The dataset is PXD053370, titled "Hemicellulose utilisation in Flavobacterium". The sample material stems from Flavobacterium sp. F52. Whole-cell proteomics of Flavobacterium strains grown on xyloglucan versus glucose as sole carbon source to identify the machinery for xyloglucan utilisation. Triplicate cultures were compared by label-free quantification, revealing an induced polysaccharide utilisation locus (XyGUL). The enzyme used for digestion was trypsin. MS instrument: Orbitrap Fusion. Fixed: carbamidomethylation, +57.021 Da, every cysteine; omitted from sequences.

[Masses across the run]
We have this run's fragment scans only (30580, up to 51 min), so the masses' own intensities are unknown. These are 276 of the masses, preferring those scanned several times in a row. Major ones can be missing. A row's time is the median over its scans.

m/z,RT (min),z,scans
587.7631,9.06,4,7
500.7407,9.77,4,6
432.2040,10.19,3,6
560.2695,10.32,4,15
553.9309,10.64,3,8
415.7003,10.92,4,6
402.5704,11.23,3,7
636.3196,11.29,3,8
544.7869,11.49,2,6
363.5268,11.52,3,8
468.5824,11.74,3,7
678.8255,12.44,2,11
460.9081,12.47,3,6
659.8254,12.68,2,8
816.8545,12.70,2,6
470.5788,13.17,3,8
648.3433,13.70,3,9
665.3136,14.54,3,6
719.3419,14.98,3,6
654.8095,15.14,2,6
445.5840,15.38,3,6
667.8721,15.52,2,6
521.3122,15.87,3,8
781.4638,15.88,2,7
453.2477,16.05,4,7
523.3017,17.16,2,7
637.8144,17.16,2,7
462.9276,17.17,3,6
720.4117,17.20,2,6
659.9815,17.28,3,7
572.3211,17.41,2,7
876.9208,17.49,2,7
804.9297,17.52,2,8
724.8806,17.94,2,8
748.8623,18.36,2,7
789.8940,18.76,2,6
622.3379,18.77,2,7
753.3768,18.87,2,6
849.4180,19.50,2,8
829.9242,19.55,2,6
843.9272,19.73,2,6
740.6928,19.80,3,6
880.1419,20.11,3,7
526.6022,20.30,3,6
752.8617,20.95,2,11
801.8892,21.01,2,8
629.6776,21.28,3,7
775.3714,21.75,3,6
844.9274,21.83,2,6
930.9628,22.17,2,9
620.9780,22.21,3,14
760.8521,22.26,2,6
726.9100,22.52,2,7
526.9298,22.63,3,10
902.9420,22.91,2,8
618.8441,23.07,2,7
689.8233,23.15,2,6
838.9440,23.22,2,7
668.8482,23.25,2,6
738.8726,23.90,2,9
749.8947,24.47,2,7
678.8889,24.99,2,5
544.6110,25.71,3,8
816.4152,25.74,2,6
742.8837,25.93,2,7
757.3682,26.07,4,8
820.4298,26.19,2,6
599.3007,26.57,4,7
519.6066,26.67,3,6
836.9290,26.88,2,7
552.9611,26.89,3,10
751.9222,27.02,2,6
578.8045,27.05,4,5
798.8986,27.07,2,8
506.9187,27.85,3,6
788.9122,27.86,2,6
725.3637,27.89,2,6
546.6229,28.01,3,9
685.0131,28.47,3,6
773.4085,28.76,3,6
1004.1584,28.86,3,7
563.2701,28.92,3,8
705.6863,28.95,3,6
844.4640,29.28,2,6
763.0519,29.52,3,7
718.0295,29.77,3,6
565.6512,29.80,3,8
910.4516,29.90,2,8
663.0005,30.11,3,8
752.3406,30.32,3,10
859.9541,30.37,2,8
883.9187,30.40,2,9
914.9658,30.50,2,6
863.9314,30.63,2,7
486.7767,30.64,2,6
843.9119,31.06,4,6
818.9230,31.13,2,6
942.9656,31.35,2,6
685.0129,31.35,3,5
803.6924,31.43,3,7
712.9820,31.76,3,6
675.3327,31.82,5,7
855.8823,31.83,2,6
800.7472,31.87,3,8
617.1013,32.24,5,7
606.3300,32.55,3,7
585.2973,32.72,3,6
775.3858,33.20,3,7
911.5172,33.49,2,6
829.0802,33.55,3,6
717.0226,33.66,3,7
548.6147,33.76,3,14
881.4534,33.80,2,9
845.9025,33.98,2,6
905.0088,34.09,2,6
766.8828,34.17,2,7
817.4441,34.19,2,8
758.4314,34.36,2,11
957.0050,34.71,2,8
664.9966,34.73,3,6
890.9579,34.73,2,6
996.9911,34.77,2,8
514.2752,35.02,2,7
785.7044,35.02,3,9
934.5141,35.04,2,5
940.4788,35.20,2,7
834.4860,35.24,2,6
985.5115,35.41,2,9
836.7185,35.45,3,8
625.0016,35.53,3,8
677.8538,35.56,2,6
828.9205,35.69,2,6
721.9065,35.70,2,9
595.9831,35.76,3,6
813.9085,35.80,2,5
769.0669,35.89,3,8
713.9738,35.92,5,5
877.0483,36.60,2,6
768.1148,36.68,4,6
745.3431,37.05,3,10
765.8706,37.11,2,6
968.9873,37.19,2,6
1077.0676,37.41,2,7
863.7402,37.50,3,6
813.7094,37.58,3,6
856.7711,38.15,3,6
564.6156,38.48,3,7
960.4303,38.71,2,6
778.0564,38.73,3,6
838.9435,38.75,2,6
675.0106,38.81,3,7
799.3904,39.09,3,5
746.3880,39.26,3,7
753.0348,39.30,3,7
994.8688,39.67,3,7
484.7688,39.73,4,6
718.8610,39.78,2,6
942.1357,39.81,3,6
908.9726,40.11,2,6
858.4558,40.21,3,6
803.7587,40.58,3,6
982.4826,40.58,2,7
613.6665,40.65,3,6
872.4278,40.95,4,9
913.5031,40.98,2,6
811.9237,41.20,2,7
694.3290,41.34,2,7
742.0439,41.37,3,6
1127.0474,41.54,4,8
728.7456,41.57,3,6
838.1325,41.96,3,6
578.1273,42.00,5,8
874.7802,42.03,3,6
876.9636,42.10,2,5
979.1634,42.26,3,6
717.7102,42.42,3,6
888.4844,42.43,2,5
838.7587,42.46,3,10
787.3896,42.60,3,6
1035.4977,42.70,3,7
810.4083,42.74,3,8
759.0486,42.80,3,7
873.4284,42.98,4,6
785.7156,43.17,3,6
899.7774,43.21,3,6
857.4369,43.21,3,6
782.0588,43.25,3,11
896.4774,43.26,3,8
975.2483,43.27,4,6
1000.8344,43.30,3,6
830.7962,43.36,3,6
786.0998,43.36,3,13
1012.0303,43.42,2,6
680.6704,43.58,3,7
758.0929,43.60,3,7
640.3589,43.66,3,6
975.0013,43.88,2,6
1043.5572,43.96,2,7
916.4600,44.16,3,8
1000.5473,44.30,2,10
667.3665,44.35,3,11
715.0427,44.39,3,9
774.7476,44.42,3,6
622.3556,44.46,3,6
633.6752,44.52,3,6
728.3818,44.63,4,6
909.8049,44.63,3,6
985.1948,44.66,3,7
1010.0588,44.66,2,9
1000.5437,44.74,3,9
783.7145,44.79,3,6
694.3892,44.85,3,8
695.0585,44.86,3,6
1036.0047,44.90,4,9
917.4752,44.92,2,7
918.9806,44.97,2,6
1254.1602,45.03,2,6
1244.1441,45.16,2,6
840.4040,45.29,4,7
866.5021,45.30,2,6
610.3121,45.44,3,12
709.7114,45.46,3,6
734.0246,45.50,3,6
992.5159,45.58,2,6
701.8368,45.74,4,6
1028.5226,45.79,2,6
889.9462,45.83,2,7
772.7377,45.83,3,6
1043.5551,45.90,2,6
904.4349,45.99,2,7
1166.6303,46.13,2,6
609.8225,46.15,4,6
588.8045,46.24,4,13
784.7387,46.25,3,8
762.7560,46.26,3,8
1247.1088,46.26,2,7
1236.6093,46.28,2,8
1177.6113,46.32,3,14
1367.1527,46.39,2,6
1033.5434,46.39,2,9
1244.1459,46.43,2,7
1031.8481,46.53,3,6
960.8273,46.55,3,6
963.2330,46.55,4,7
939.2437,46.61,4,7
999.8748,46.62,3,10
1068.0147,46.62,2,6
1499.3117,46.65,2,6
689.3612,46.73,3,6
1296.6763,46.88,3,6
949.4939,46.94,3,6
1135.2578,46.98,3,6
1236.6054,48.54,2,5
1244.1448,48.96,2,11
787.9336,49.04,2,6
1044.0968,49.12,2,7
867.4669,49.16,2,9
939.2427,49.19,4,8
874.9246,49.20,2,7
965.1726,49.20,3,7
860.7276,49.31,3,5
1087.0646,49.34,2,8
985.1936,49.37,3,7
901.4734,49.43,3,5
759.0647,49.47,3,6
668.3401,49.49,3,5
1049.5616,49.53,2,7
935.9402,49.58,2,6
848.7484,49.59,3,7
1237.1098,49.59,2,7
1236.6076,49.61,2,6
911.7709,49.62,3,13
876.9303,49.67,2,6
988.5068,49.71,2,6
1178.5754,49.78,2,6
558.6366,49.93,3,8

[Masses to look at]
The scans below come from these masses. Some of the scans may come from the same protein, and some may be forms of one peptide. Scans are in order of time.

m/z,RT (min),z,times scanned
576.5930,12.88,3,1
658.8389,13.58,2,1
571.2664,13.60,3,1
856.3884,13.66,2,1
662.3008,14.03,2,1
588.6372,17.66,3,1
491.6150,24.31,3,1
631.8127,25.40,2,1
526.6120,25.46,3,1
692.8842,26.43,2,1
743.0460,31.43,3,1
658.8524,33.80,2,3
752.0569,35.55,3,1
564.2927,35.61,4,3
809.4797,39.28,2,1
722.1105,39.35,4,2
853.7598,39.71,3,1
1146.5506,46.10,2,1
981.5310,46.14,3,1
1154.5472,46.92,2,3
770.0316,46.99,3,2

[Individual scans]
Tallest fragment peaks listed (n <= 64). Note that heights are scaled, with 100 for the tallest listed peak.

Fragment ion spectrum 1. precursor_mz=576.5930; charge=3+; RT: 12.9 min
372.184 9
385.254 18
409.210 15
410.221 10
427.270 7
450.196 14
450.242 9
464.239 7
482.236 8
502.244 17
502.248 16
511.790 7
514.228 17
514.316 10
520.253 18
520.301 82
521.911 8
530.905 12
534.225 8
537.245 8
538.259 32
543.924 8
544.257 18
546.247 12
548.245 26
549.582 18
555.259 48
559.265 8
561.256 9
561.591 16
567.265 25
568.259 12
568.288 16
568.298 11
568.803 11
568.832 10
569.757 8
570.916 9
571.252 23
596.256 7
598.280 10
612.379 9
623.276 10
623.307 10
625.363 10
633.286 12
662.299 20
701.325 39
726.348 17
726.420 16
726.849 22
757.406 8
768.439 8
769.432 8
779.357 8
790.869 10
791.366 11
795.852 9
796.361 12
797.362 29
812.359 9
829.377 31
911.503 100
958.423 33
Fragment annotation: 555.259 is parent-CH4SO+++, 701.325 is y5, 958.423 is y7, 538.259 is y4, 829.377 is y6, 548.245 is y8++, 726.849 is y11++ isotope, 662.299 is y10++, 520.253 is y4-H2O, 514.228 is b8++, 726.348 is y11++, 450.196 is b7++, 633.286 is b5, 791.366 is y12++ isotope, 790.869 is y12++, 570.916 is parent-NH3+++, 812.359 is y6-NH3, 534.225 is b4
Match: M(ox)EKEVHEQYEYAR
Estimated probability: 0.99
Source protein: 2TM domain-containing protein (BB050_01149, A0AAC9D088, Flavobacterium anhuiense)

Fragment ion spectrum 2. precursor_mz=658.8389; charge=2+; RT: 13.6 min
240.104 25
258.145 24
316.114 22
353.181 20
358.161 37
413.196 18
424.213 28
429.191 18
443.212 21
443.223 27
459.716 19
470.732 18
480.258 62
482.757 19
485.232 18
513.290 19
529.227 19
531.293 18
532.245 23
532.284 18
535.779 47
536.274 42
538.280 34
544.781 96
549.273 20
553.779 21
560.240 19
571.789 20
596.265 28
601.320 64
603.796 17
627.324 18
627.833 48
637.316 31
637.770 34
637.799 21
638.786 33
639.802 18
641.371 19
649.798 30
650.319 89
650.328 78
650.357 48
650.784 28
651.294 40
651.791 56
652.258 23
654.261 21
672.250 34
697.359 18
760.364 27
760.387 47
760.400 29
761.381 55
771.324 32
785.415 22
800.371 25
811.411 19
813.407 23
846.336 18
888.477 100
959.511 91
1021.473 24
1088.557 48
Fragment annotation: 888.477 is y7, 544.781 is y9++, 959.511 is y8, 650.328 is parent-NH3++, 601.320 is y10++, 480.258 is y8++, 1088.557 is y9, 760.387 is y6, 535.779 is y9-H2O++, 536.274 is y9-NH3++, 358.161 is b3, 443.223 is EAKN internal, 800.371 is b7, 258.145 is y2-H2O, 429.191 is b4, 485.232 is NEQL internal
Match: DIEAKNEQLEK
Estimated probability: 0.99

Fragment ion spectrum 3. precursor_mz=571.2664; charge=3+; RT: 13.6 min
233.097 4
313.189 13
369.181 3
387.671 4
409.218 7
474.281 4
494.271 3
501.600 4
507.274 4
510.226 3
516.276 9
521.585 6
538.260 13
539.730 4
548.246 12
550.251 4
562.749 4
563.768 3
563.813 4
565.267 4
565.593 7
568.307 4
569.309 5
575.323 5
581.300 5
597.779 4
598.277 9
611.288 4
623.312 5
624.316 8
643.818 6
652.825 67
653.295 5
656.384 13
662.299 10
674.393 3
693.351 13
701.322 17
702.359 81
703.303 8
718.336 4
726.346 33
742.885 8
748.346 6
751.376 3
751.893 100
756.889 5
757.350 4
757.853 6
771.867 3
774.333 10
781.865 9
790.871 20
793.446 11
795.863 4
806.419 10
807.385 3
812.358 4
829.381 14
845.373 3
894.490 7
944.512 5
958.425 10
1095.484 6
Relative to scan 1, the neutral mass is about 15.98 Da lighter. The peaks in common include scan 1's y4, y5, y6, y7, y8++, y10++, y11++ and y12++.
Fragment annotation: 726.346 is y11++, 790.871 is y12++, 701.322 is y5, 829.381 is y6, 538.260 is y4, 548.246 is y8++, 662.299 is y10++, 958.425 is y7, 781.865 is y12-H2O++, 409.218 is y3, 1095.484 is y8, 653.295 is y10-H2O++, 812.358 is y6-NH3, 539.730 is y8-NH3++, 233.097 is a2, 597.779 is y9++, 494.271 is KEVH internal
Match: MEKEVHEQYEYAR
Estimated probability: 0.90
Source protein: 2TM domain-containing protein (BB050_01149, A0AAC9D088, Flavobacterium anhuiense)

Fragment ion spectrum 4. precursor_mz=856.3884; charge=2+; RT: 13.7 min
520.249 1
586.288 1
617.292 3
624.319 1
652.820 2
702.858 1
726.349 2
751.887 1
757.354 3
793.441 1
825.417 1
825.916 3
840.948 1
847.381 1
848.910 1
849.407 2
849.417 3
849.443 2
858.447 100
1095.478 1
Fragment annotation: 617.292 is b5, 726.349 is y11++, 520.249 is y4-H2O, 1095.478 is y8, 847.381 is parent-H2O++
Match: MEKEVHEQYEYAR
Estimated probability: 0.60
Source protein: 2TM domain-containing protein (BB050_01149, A0AAC9D088, Flavobacterium anhuiense), if the peptide is right

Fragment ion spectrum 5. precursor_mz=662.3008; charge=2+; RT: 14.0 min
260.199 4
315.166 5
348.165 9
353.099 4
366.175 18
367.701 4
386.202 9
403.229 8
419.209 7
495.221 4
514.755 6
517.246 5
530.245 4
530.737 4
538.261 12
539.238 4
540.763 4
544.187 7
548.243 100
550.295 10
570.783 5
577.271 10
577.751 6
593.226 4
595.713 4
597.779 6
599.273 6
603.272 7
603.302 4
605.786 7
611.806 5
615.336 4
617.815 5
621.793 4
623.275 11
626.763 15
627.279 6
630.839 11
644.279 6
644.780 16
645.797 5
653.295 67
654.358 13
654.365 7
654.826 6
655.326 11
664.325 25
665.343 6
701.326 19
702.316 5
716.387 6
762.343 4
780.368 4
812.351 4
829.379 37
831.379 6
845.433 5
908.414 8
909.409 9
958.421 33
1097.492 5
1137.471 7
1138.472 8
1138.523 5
Against scan 3, the neutral mass is about 388.19 Da lighter. The peaks in common include that scan's y4, y5, y6, y7, y8++ and y9++.
Fragment annotation: 548.243 is y8++, 653.295 is parent-H2O++, 829.379 is y6, 958.421 is y7, 701.326 is y5, 366.175 is b3, 538.261 is y4, 623.275 is b5, 348.165 is b3-H2O, 597.779 is y9++, 495.221 is b4, 539.238 is y8-H2O++, 812.351 is y6-NH3
Match: EVHEQYEYAR
Estimated probability: 0.99
Source protein: 2TM domain-containing protein (BB050_01149, A0AAC9D088, Flavobacterium anhuiense)

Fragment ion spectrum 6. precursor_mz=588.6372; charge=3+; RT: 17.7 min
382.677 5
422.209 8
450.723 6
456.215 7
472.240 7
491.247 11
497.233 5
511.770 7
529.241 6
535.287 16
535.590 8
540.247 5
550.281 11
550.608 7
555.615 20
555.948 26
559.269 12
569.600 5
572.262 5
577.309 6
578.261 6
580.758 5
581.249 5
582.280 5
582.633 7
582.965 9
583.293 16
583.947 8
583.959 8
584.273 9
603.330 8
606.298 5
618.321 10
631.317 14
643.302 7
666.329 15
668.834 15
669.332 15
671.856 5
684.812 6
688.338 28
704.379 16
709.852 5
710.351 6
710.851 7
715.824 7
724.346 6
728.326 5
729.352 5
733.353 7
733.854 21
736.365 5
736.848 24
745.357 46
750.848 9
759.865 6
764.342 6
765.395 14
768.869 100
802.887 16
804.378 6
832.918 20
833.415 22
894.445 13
Fragment annotation: 768.869 is y14++, 555.948 is y15+++ isotope, 833.415 is y15++ isotope, 555.615 is y15+++, 832.918 is y15++, 535.287 is y5, 669.332 is y12++ isotope, 666.329 is y6, 668.834 is y12++, 631.317 is y11-H2O++, 765.395 is y7, 894.445 is y8, 491.247 is b9-H2O++, 582.965 is parent-NH3+++, 422.209 is y4, 582.633 is parent-H2O+++, 511.770 is y9++, 733.353 is y13++, 724.346 is y13-H2O++, 759.865 is y14-H2O++, 606.298 is b11-H2O++, 671.856 is b12++
Match: VKAEGQEKEVMLMGSK
Estimated probability: 0.99

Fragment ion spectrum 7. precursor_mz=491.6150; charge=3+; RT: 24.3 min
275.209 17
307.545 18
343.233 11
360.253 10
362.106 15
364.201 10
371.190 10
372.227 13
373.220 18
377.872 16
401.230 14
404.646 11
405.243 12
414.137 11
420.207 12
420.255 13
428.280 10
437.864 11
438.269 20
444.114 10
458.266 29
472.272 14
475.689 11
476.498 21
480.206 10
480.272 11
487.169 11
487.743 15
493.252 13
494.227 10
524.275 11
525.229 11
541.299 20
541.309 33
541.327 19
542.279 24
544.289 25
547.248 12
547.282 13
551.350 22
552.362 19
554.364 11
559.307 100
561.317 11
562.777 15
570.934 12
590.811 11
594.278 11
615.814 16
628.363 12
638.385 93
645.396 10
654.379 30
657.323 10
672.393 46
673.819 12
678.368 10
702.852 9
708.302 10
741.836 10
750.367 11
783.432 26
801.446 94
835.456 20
Fragment annotation: 559.307 is b5, 801.446 is y6, 638.385 is y5, 672.393 is b6, 654.379 is b6-H2O, 458.266 is b4, 783.432 is y6-H2O, 542.279 is b5-NH3, 551.350 is y4, 438.269 is y3, 541.299 is b5-H2O, 835.456 is b7, 275.209 is y2, 401.230 is y6++, 590.811 is b10-H2O++, 343.233 is b3
Match: KTIDTIYSIYKK
Estimated probability: 0.99
Source protein: N-acetylmuramoyl-L-alanine amidase (SAMN02927916_2971, A0ABY0LVB6, Flavobacterium anhuiense)

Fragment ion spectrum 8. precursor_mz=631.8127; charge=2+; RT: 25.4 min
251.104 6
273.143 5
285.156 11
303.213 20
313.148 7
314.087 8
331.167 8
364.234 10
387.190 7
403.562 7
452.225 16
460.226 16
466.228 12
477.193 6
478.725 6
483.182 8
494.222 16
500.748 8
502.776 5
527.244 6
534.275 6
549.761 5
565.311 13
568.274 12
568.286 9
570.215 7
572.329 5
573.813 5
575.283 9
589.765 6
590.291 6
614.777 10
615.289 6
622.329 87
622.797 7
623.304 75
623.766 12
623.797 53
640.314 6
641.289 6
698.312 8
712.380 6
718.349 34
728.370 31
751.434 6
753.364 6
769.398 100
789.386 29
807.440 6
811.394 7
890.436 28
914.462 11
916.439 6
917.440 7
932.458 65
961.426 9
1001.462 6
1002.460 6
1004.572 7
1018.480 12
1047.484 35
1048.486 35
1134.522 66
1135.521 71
Fragment annotation: 769.398 is y6, 622.329 is y5, 623.304 is parent-NH3++, 1135.521 is y9 isotope, 1134.522 is y9, 932.458 is y7, 1047.484 is y8, 1048.486 is y8 isotope, 452.225 is y3, 494.222 is b4, 565.311 is y4, 466.228 is a4, 698.312 is b6, 483.182 is DYFG internal, 313.148 is b3-H2O, 622.797 is parent-H2O++, 811.394 is b7, 478.725 is b8-H2O++, 477.193 is b4-NH3, 641.289 is b5
Match: KSDYFGLYNR
Estimated probability: 0.99

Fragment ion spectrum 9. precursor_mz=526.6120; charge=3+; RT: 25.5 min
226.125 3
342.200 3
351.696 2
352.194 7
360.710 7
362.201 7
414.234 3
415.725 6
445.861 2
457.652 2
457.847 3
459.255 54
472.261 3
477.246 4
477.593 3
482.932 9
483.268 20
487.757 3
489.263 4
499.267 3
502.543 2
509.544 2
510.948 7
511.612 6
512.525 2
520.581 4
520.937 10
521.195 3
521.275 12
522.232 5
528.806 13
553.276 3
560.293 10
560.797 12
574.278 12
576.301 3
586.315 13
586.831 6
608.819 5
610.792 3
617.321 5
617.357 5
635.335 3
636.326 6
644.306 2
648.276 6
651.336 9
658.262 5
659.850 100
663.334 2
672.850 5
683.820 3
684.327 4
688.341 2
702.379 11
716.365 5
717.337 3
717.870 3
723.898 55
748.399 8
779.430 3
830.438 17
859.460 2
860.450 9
Fragment annotation: 659.850 is y11++, 723.898 is y12++, 459.255 is y4, 830.438 is y7, 528.806 is y9++, 586.315 is y10++, 521.275 is parent-NH3+++ isotope, 560.797 is b9++ isotope, 574.278 is y5, 702.379 is y6, 520.937 is parent-NH3+++, 560.293 is b9++, 482.932 is y12+++, 651.336 is y11-NH3++, 748.399 is b6, 362.201 is y3, 415.725 is y7++, 608.819 is b10++, 716.365 is b12++, 672.850 is b11++, 522.232 is b4, 617.321 is b5-H2O, 342.200 is DLL internal, 472.261 is y8++, 351.696 is y6++
Match: MKFDLLQKDPQSK
Estimated probability: 0.90
Source protein: Queuine tRNA-ribosyltransferase (tgt, A0ABY0M4W4, Flavobacterium anhuiense)

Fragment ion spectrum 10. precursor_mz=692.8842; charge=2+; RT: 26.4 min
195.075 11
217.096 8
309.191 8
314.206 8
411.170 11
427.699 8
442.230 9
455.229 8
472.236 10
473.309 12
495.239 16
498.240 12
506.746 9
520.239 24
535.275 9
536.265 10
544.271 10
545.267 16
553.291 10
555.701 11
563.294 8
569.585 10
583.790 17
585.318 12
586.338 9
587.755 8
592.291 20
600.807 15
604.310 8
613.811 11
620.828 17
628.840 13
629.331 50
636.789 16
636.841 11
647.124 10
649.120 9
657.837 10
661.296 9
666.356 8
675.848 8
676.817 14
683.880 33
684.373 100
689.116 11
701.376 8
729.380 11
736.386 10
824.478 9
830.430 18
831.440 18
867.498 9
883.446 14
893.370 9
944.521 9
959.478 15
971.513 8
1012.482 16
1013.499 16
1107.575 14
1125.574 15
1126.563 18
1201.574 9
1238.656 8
Fragment annotation: 684.373 is parent-NH3++, 683.880 is parent-H2O++, 1012.482 is b9, 1125.574 is b10, 883.446 is b8, 1107.575 is b10-H2O, 628.840 is y11++, 498.240 is b9-NH3++, 736.386 is b7-H2O, 442.230 is b8++, 506.746 is b9++, 944.521 is y8, 1238.656 is b11, 309.191 is b3-H2O, 563.294 is b10++
Match: KPTNAELEEIIK
Estimated probability: 0.98

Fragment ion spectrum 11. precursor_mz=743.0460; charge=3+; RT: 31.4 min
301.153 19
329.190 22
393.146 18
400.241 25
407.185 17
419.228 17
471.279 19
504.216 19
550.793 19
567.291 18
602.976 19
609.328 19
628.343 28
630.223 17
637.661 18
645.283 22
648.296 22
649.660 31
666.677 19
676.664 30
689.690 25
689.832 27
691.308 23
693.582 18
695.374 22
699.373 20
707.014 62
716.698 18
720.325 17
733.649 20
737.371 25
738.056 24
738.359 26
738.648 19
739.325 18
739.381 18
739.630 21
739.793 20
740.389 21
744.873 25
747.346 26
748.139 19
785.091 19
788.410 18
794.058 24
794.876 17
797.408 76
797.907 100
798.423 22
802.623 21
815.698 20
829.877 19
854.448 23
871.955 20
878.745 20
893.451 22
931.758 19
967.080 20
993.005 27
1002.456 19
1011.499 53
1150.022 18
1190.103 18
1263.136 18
Fragment annotation: 797.907 is y15++ isotope, 797.408 is y15++, 628.343 is y6, 689.832 is y13-NH3++, 737.371 is parent-NH3+++, 329.190 is y3, 893.451 is y9, 699.373 is y7, 504.216 is b4-NH3, 788.410 is y15-H2O++, 407.185 is b3
Match: KDYNIPTQNFLGHADIAPGR
Estimated probability: 0.90
Source protein: N-acetylmuramoyl-L-alanine amidase (SAMN02927916_2971, A0ABY0LVB6, Flavobacterium anhuiense)

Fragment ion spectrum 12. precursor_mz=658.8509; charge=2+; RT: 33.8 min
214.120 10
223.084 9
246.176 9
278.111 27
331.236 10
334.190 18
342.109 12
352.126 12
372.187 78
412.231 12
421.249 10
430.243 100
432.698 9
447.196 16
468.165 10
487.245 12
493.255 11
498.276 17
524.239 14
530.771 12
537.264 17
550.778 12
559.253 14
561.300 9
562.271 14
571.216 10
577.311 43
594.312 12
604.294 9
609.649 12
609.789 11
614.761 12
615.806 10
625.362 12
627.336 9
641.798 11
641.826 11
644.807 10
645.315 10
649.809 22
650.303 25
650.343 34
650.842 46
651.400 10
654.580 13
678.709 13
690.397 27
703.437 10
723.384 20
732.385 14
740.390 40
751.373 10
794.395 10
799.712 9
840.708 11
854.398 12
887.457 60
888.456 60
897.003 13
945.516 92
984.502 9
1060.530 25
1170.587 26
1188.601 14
Fragment annotation: 430.243 is y3, 945.516 is y8, 372.187 is b3, 888.456 is b8 isotope, 887.457 is b8, 650.842 is parent-NH3++ isotope, 577.311 is y4, 740.390 is b7, 650.343 is parent-NH3++, 690.397 is y5, 1170.587 is b10, 1060.530 is y9, 1188.601 is y10, 412.231 is y3-H2O, 530.771 is y9++, 984.502 is b9
Match: KQDPSALFPWK
Estimated probability: 0.99
Source protein: N-acetylmuramoyl-L-alanine amidase (SAMN02927916_2971, A0ABY0LVB6, Flavobacterium anhuiense)

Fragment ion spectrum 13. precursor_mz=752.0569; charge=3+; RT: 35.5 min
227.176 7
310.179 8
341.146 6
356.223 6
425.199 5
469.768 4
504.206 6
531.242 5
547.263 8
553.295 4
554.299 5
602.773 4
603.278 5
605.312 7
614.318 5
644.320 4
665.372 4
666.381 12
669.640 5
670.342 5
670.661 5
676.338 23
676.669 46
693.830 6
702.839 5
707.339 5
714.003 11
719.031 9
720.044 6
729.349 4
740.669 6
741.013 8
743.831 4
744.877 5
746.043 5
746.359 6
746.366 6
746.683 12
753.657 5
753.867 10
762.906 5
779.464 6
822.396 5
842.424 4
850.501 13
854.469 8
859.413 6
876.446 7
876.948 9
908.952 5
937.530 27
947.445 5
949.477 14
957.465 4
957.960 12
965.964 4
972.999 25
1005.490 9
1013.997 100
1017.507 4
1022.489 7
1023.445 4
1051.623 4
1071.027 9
Fragment annotation: 1013.997 is y17++, 676.669 is y17+++ isotope, 937.530 is y8, 972.999 is b17++, 676.338 is y17+++, 850.501 is y7, 666.381 is y5, 1005.490 is y17-NH3++, 719.031 is y18+++, 310.179 is y2, 227.176 is LI internal, 504.206 is PNEY internal, 341.146 is PNE internal, 693.830 is b12-H2O++, 779.464 is y6, 603.278 is b10++ isotope, 947.445 is b8, 425.199 is y3, 702.839 is b12++, 746.043 is parent-H2O+++, 553.295 is y4, 729.349 is b13-H2O++, 602.773 is b10++, 842.424 is b15-H2O++
Match: VKPNEYTDEQLSALIKDYK
Estimated probability: 0.99

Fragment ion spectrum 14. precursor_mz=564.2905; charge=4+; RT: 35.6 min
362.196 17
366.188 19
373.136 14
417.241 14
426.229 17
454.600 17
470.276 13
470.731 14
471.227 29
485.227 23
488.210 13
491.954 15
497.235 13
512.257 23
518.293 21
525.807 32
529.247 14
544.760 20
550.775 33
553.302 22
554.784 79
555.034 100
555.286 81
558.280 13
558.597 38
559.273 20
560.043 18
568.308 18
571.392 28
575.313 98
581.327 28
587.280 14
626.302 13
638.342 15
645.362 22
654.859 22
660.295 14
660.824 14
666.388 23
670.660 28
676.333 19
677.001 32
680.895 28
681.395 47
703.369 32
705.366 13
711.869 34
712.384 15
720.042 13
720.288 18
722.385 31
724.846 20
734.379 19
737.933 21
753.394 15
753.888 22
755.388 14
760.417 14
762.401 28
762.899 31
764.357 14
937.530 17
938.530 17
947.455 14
The same neutral mass as scan 13, in a different charge state and at about the same time. The peaks in common include scan 13's b8, y4, y5, y8 and y17+++.
Fragment annotation: 711.869 is y12++, 525.807 is y9++, 703.369 is b18+++, 762.899 is y13++ isotope, 762.401 is y13++, 581.327 is y10-NH3++, 666.388 is y5, 753.888 is y13-NH3++, 645.362 is y11-H2O++, 553.302 is y4, 676.333 is y17+++, 366.188 is b6++, 560.043 is parent-NH3++++, 568.308 is b5, 938.530 is y8 isotope, 937.530 is y8, 753.394 is y13-H2O++, 947.455 is b8, 417.241 is y7-NH3++, 373.136 is DEQ internal
Match: VKPNEYTDEQLSALIKDYK
Estimated probability: 0.90

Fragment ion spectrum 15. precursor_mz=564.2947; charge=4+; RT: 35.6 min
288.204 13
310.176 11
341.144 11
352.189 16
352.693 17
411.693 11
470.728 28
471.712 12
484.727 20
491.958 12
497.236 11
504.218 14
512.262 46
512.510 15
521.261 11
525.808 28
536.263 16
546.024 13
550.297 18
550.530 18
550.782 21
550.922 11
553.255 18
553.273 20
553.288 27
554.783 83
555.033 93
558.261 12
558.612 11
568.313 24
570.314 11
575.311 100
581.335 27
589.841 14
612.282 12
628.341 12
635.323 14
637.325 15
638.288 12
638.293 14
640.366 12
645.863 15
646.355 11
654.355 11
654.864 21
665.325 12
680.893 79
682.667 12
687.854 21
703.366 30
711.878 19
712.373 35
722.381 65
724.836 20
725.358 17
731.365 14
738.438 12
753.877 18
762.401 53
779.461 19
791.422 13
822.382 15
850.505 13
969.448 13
Same neutral mass as scan 13, in a different charge state and at about the same time. Shared peaks include scan 13's y2, y4, y6 and y7.
Fragment annotation: 762.401 is y13++, 703.366 is b18+++, 525.808 is y9++, 553.288 is y4, 581.335 is y10-NH3++, 568.313 is b5, 711.878 is y12++, 779.461 is y6, 550.297 is b5-H2O, 753.877 is y13-NH3++, 536.263 is y4-NH3, 645.863 is y11-NH3++, 731.365 is b6, 589.841 is y10++, 850.505 is y7, 310.176 is y2, 341.144 is PNE internal, 654.355 is y11++
Match: VKPNEYTDEQLSALIKDYK
Estimated probability: 0.99

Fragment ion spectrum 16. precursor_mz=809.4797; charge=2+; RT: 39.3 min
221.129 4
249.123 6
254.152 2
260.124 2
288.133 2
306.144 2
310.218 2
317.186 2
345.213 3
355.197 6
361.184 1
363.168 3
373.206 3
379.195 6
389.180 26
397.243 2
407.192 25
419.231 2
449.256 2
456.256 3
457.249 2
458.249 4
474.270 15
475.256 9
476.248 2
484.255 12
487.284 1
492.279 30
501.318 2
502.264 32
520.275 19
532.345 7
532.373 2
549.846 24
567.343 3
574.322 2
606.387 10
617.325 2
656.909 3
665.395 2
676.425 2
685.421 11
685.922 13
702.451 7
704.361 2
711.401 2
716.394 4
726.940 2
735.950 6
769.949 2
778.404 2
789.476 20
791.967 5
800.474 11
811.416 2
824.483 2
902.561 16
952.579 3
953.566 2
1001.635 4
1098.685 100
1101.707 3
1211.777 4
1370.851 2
Fragment annotation: 1098.685 is y11, 502.264 is b5-H2O, 492.279 is a5, 389.180 is b4-H2O, 407.192 is b4, 549.846 is y11++, 789.476 is y8, 520.275 is b5, 902.561 is y9, 685.922 is y14++ isotope, 800.474 is parent-H2O++, 685.421 is y14++, 606.387 is y12++, 532.345 is y5, 702.451 is y7, 735.950 is y15++, 249.123 is b2, 379.195 is a4, 1001.635 is y10, 1211.777 is y12, 716.394 is b7, 221.129 is a2, 656.909 is y13++, 373.206 is TGTL internal, 260.124 is TGT internal, 288.133 is b3-H2O, 306.144 is b3, 676.425 is y14-H2O++, 726.940 is y15-H2O++, 501.318 is y10++, 617.325 is b6, 397.243 is PVLS internal
Match: FTGTLPVLSGISGLKK
Estimated probability: 0.99

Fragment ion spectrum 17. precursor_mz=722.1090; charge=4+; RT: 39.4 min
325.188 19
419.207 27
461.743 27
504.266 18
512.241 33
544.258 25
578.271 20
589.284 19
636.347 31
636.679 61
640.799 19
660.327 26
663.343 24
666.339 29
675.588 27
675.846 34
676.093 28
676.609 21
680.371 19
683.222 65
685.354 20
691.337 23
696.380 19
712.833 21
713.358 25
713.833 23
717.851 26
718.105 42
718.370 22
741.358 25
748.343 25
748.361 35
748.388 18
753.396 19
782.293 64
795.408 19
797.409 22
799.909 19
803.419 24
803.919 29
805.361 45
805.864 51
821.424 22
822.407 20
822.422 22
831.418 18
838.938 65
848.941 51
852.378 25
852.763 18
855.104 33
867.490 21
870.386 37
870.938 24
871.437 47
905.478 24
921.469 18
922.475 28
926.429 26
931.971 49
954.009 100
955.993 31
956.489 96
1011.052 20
Fragment annotation: 838.938 is y16++, 683.222 is b6, 782.293 is b7, 805.864 is b14++ isotope, 931.971 is y17++, 805.361 is b14++, 718.105 is parent-NH3++++ isotope, 512.241 is b9++, 803.919 is y15++ isotope, 922.475 is y8, 461.743 is y8++, 675.588 is y24++++, 717.851 is parent-NH3++++, 748.343 is b13++, 803.419 is y15++, 822.422 is y7 isotope, 821.424 is y7, 640.799 is b11++
Match: DAHDEDVKLWATNNIAGLTSHLEHAK
Estimated probability: 0.90

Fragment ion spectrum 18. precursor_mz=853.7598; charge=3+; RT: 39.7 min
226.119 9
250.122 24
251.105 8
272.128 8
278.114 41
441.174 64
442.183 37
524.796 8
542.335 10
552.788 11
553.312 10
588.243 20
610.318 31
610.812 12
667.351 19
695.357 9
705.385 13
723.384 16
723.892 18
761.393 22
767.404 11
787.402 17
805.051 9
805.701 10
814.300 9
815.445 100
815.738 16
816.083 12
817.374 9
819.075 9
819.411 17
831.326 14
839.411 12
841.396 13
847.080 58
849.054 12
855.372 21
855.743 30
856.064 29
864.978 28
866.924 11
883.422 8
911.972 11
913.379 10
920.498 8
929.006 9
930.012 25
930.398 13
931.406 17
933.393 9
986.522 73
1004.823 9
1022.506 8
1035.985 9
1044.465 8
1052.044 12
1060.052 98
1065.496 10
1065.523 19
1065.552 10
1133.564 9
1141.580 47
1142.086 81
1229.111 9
Fragment annotation: 815.445 is y15++, 1060.052 is y19++, 1142.086 is y20++ isotope, 986.522 is y18++, 441.174 is b3, 1141.580 is y20++, 278.114 is b2, 610.318 is y11++, 864.978 is y16++, 250.122 is a2, 761.393 is y20+++, 588.243 is b4, 831.326 is b6, 930.398 is b7, 705.385 is y6, 542.335 is y5, 913.379 is b7-NH3, 929.006 is y17++, 814.300 is b6-NH3, 920.498 is y17-NH3++
Match: NYYFDQVPLTVN(deam)GKVDYPAINK
Estimated probability: 0.80

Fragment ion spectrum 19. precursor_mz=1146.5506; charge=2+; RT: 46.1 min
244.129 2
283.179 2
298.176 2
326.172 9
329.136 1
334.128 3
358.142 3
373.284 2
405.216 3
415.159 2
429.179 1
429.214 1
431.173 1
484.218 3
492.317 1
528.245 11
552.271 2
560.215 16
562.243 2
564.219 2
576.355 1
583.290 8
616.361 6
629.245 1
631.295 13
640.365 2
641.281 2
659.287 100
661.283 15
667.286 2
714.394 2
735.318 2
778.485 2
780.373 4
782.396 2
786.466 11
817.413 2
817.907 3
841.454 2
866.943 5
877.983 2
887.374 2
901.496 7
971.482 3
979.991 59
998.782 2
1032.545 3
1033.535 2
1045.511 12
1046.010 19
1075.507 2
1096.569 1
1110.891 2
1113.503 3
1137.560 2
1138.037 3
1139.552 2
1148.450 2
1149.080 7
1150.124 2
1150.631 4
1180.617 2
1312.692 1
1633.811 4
Fragment annotation: 659.287 is b6, 979.991 is y17++, 1046.010 is y18++ isotope, 560.215 is b5, 631.295 is a6, 1045.511 is y18++, 786.466 is y7, 326.172 is PEV internal, 901.496 is y8, 616.361 is y5, 866.943 is y15++, 1633.811 is y14, 1113.503 is b10, 1032.545 is y9, 358.142 is MPE internal, 334.128 is b3, 817.907 is y14++ isotope, 1138.037 is parent-NH3++, 971.482 is y17-NH3++, 817.413 is y14++, 1137.560 is parent-H2O++, 373.284 is y3, 641.281 is b6-H2O, 429.179 is AMPE internal, 431.173 is b4
Match: MAMPEVPEDIFMDGLNELLK
Estimated probability: 0.99

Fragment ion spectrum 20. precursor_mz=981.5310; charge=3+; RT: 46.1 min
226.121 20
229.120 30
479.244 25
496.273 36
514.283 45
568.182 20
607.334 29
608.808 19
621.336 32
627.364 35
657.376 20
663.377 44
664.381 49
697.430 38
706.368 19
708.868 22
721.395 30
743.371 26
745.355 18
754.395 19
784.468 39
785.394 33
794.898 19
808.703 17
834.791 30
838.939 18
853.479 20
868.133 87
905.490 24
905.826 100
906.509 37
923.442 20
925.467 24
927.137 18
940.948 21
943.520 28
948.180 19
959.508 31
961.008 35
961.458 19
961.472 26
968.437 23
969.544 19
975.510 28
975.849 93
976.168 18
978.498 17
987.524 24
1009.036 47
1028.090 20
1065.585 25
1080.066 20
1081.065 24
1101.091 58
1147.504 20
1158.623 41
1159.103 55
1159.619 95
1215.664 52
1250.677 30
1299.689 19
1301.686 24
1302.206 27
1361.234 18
Fragment annotation: 975.849 is parent-NH3+++, 1101.091 is y21++, 1009.036 is y19++, 514.283 is b5, 663.377 is y13++, 1158.623 is y22++, 784.468 is y8, 697.430 is y7, 496.273 is b5-H2O, 627.364 is b6, 959.508 is y18++, 229.120 is b2, 1250.677 is y24++, 975.510 is parent-H2O+++, 1065.585 is y20++, 905.490 is y26+++, 987.524 is b18++, 1080.066 is b20++, 969.544 is y10, 1299.689 is b25++
Match: DIITAIDAIVDKYGEIKDNASPALAGIR
Estimated probability: 0.90

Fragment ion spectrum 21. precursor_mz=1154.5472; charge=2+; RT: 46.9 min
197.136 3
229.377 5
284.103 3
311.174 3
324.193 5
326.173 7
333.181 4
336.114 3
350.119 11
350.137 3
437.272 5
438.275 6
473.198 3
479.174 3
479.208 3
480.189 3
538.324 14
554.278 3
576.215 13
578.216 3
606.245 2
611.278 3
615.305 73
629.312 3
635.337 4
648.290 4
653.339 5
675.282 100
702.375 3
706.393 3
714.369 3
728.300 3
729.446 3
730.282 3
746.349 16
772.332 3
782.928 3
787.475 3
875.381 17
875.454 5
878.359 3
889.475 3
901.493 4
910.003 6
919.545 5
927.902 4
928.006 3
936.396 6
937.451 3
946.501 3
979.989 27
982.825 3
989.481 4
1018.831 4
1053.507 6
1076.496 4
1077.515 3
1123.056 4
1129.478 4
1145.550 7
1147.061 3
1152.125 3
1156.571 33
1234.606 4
Against scan 19, this peptide measures about 15.99 Da heavier. Recurring here: scan 19's y8 and y17++. Shifted by that mass, divided by the ion's charge: that scan's b3 to 350.119, b5 to 576.215, b6 to 675.282, b10 to 1129.478, y18++ to 1053.507.
Fragment annotation: 675.282 is b6, 979.989 is y17++, 576.215 is b5, 350.119 is b3, 1145.550 is parent-H2O++, 326.173 is PEV internal, 1053.507 is y18++, 901.493 is y8, 1129.478 is b10, 729.446 is y6, 772.332 is b7
Match: MAM(ox)PEVPEDIFMDGLNELLK
Estimated probability: 0.80
Other possibilities: M(ox)AMPEVPEDIFMDGLNELLK, 0.05
The doubt is over which residue is modified.

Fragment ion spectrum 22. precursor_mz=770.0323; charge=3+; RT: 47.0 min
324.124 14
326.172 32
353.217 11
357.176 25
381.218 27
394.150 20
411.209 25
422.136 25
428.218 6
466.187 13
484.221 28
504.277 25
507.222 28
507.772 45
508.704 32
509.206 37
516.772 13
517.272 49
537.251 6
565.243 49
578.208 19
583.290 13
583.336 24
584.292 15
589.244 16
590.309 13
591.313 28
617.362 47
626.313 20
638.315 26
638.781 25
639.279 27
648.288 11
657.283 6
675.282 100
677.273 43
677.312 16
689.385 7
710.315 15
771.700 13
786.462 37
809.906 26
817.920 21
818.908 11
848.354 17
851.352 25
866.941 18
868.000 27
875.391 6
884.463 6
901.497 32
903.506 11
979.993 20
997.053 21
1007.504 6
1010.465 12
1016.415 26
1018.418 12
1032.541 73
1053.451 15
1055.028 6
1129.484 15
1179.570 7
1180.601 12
Against scan 19, this peptide measures about 15.99 Da heavier. Recurring here: scan 19's y7, y8, y9, y15++ and y17++. Shifted by that mass: that scan's b6 to 675.282, b10 to 1129.484.
Fragment annotation: 675.282 is b6, 1032.541 is y9, 507.772 is y9-H2O++, 786.462 is y7, 326.172 is PEV internal, 901.497 is y8, 1016.415 is b9, 357.176 is LNE internal, 979.993 is y17++, 866.941 is y15++, 1129.484 is b10, 516.772 is y9++, 590.309 is y10++, 657.283 is b6-H2O, 884.463 is y8-NH3
Match: MAM(ox)PEVPEDIFMDGLNELLK
Estimated probability: 0.55
Other possibilities: M(ox)AMPEVPEDIFMDGLNELLK, 0.35
The doubt is over which residue is modified.

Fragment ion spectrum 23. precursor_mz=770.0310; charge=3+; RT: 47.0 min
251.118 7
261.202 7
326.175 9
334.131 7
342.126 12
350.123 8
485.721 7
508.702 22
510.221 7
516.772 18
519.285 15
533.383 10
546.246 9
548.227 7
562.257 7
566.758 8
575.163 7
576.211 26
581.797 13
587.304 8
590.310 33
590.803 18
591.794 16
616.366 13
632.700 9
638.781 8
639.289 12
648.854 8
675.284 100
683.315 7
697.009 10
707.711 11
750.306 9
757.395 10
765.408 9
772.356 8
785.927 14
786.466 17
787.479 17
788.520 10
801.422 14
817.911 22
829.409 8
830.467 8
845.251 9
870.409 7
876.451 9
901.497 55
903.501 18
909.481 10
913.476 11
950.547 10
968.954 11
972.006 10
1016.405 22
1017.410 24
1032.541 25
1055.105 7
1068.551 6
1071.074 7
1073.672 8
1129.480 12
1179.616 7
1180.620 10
Fragment annotation: 675.284 is b6, 901.497 is y8, 590.310 is y10++, 576.211 is b5, 1032.541 is y9, 1017.410 is b9 isotope, 1016.405 is b9, 516.772 is y9++, 786.466 is y7, 616.366 is y5, 581.797 is y10-NH3++, 342.126 is PED internal, 1129.480 is b10, 1180.620 is y10 isotope, 350.123 is b3, 1179.616 is y10
Match: M(ox)AMPEVPEDIFMDGLNELLK
Estimated probability: 0.45
Other possibilities: MAM(ox)PEVPEDIFMDGLNELLK, 0.45
The doubt is over which residue is modified.

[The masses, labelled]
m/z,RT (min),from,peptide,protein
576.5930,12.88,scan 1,M(ox)EKEVHEQYEYAR,2TM domain-containing protein (A0AAC9D088)
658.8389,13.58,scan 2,DIEAKNEQLEK,-
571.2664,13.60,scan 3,MEKEVHEQYEYAR,2TM domain-containing protein (A0AAC9D088)
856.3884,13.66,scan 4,MEKEVHEQYEYAR (uncertain),"2TM domain-containing protein (A0AAC9D088), if the peptide is right"
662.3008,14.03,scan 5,EVHEQYEYAR,2TM domain-containing protein (A0AAC9D088)
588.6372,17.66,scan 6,VKAEGQEKEVMLMGSK,-
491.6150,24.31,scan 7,KTIDTIYSIYKK,N-acetylmuramoyl-L-alanine amidase (A0ABY0LVB6)
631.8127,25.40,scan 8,KSDYFGLYNR,-
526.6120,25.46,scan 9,MKFDLLQKDPQSK,tgt
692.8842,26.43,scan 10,KPTNAELEEIIK,-
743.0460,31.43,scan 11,KDYNIPTQNFLGHADIAPGR,N-acetylmuramoyl-L-alanine amidase (A0ABY0LVB6)
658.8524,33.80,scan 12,KQDPSALFPWK,N-acetylmuramoyl-L-alanine amidase (A0ABY0LVB6)
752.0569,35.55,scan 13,VKPNEYTDEQLSALIKDYK,-
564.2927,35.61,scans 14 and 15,VKPNEYTDEQLSALIKDYK,-
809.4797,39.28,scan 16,FTGTLPVLSGISGLKK,-
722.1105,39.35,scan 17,DAHDEDVKLWATNNIAGLTSHLEHAK,-
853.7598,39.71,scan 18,NYYFDQVPLTVN(deam)GKVDYPAINK (uncertain),-
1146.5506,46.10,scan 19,MAMPEVPEDIFMDGLNELLK,-
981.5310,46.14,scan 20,DIITAIDAIVDKYGEIKDNASPALAGIR,-
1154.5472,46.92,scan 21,MAM(ox)PEVPEDIFMDGLNELLK (site uncertain),-
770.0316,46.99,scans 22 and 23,MAM(ox)PEVPEDIFMDGLNELLK (site uncertain),-

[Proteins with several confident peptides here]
- Scans 1, 3 and 5: 2 peptides of 2TM domain-containing protein (BB050_01149, A0AAC9D088, Flavobacterium anhuiense). These scans cover residues 1-13 of its 114 residues. Scan 4 may belong here too.
- Scans 7, 11 and 12: 3 peptides of N-acetylmuramoyl-L-alanine amidase (SAMN02927916_2971, A0ABY0LVB6, Flavobacterium anhuiense). These scans cover residues 196-226 and 287-298 of its 301 residues.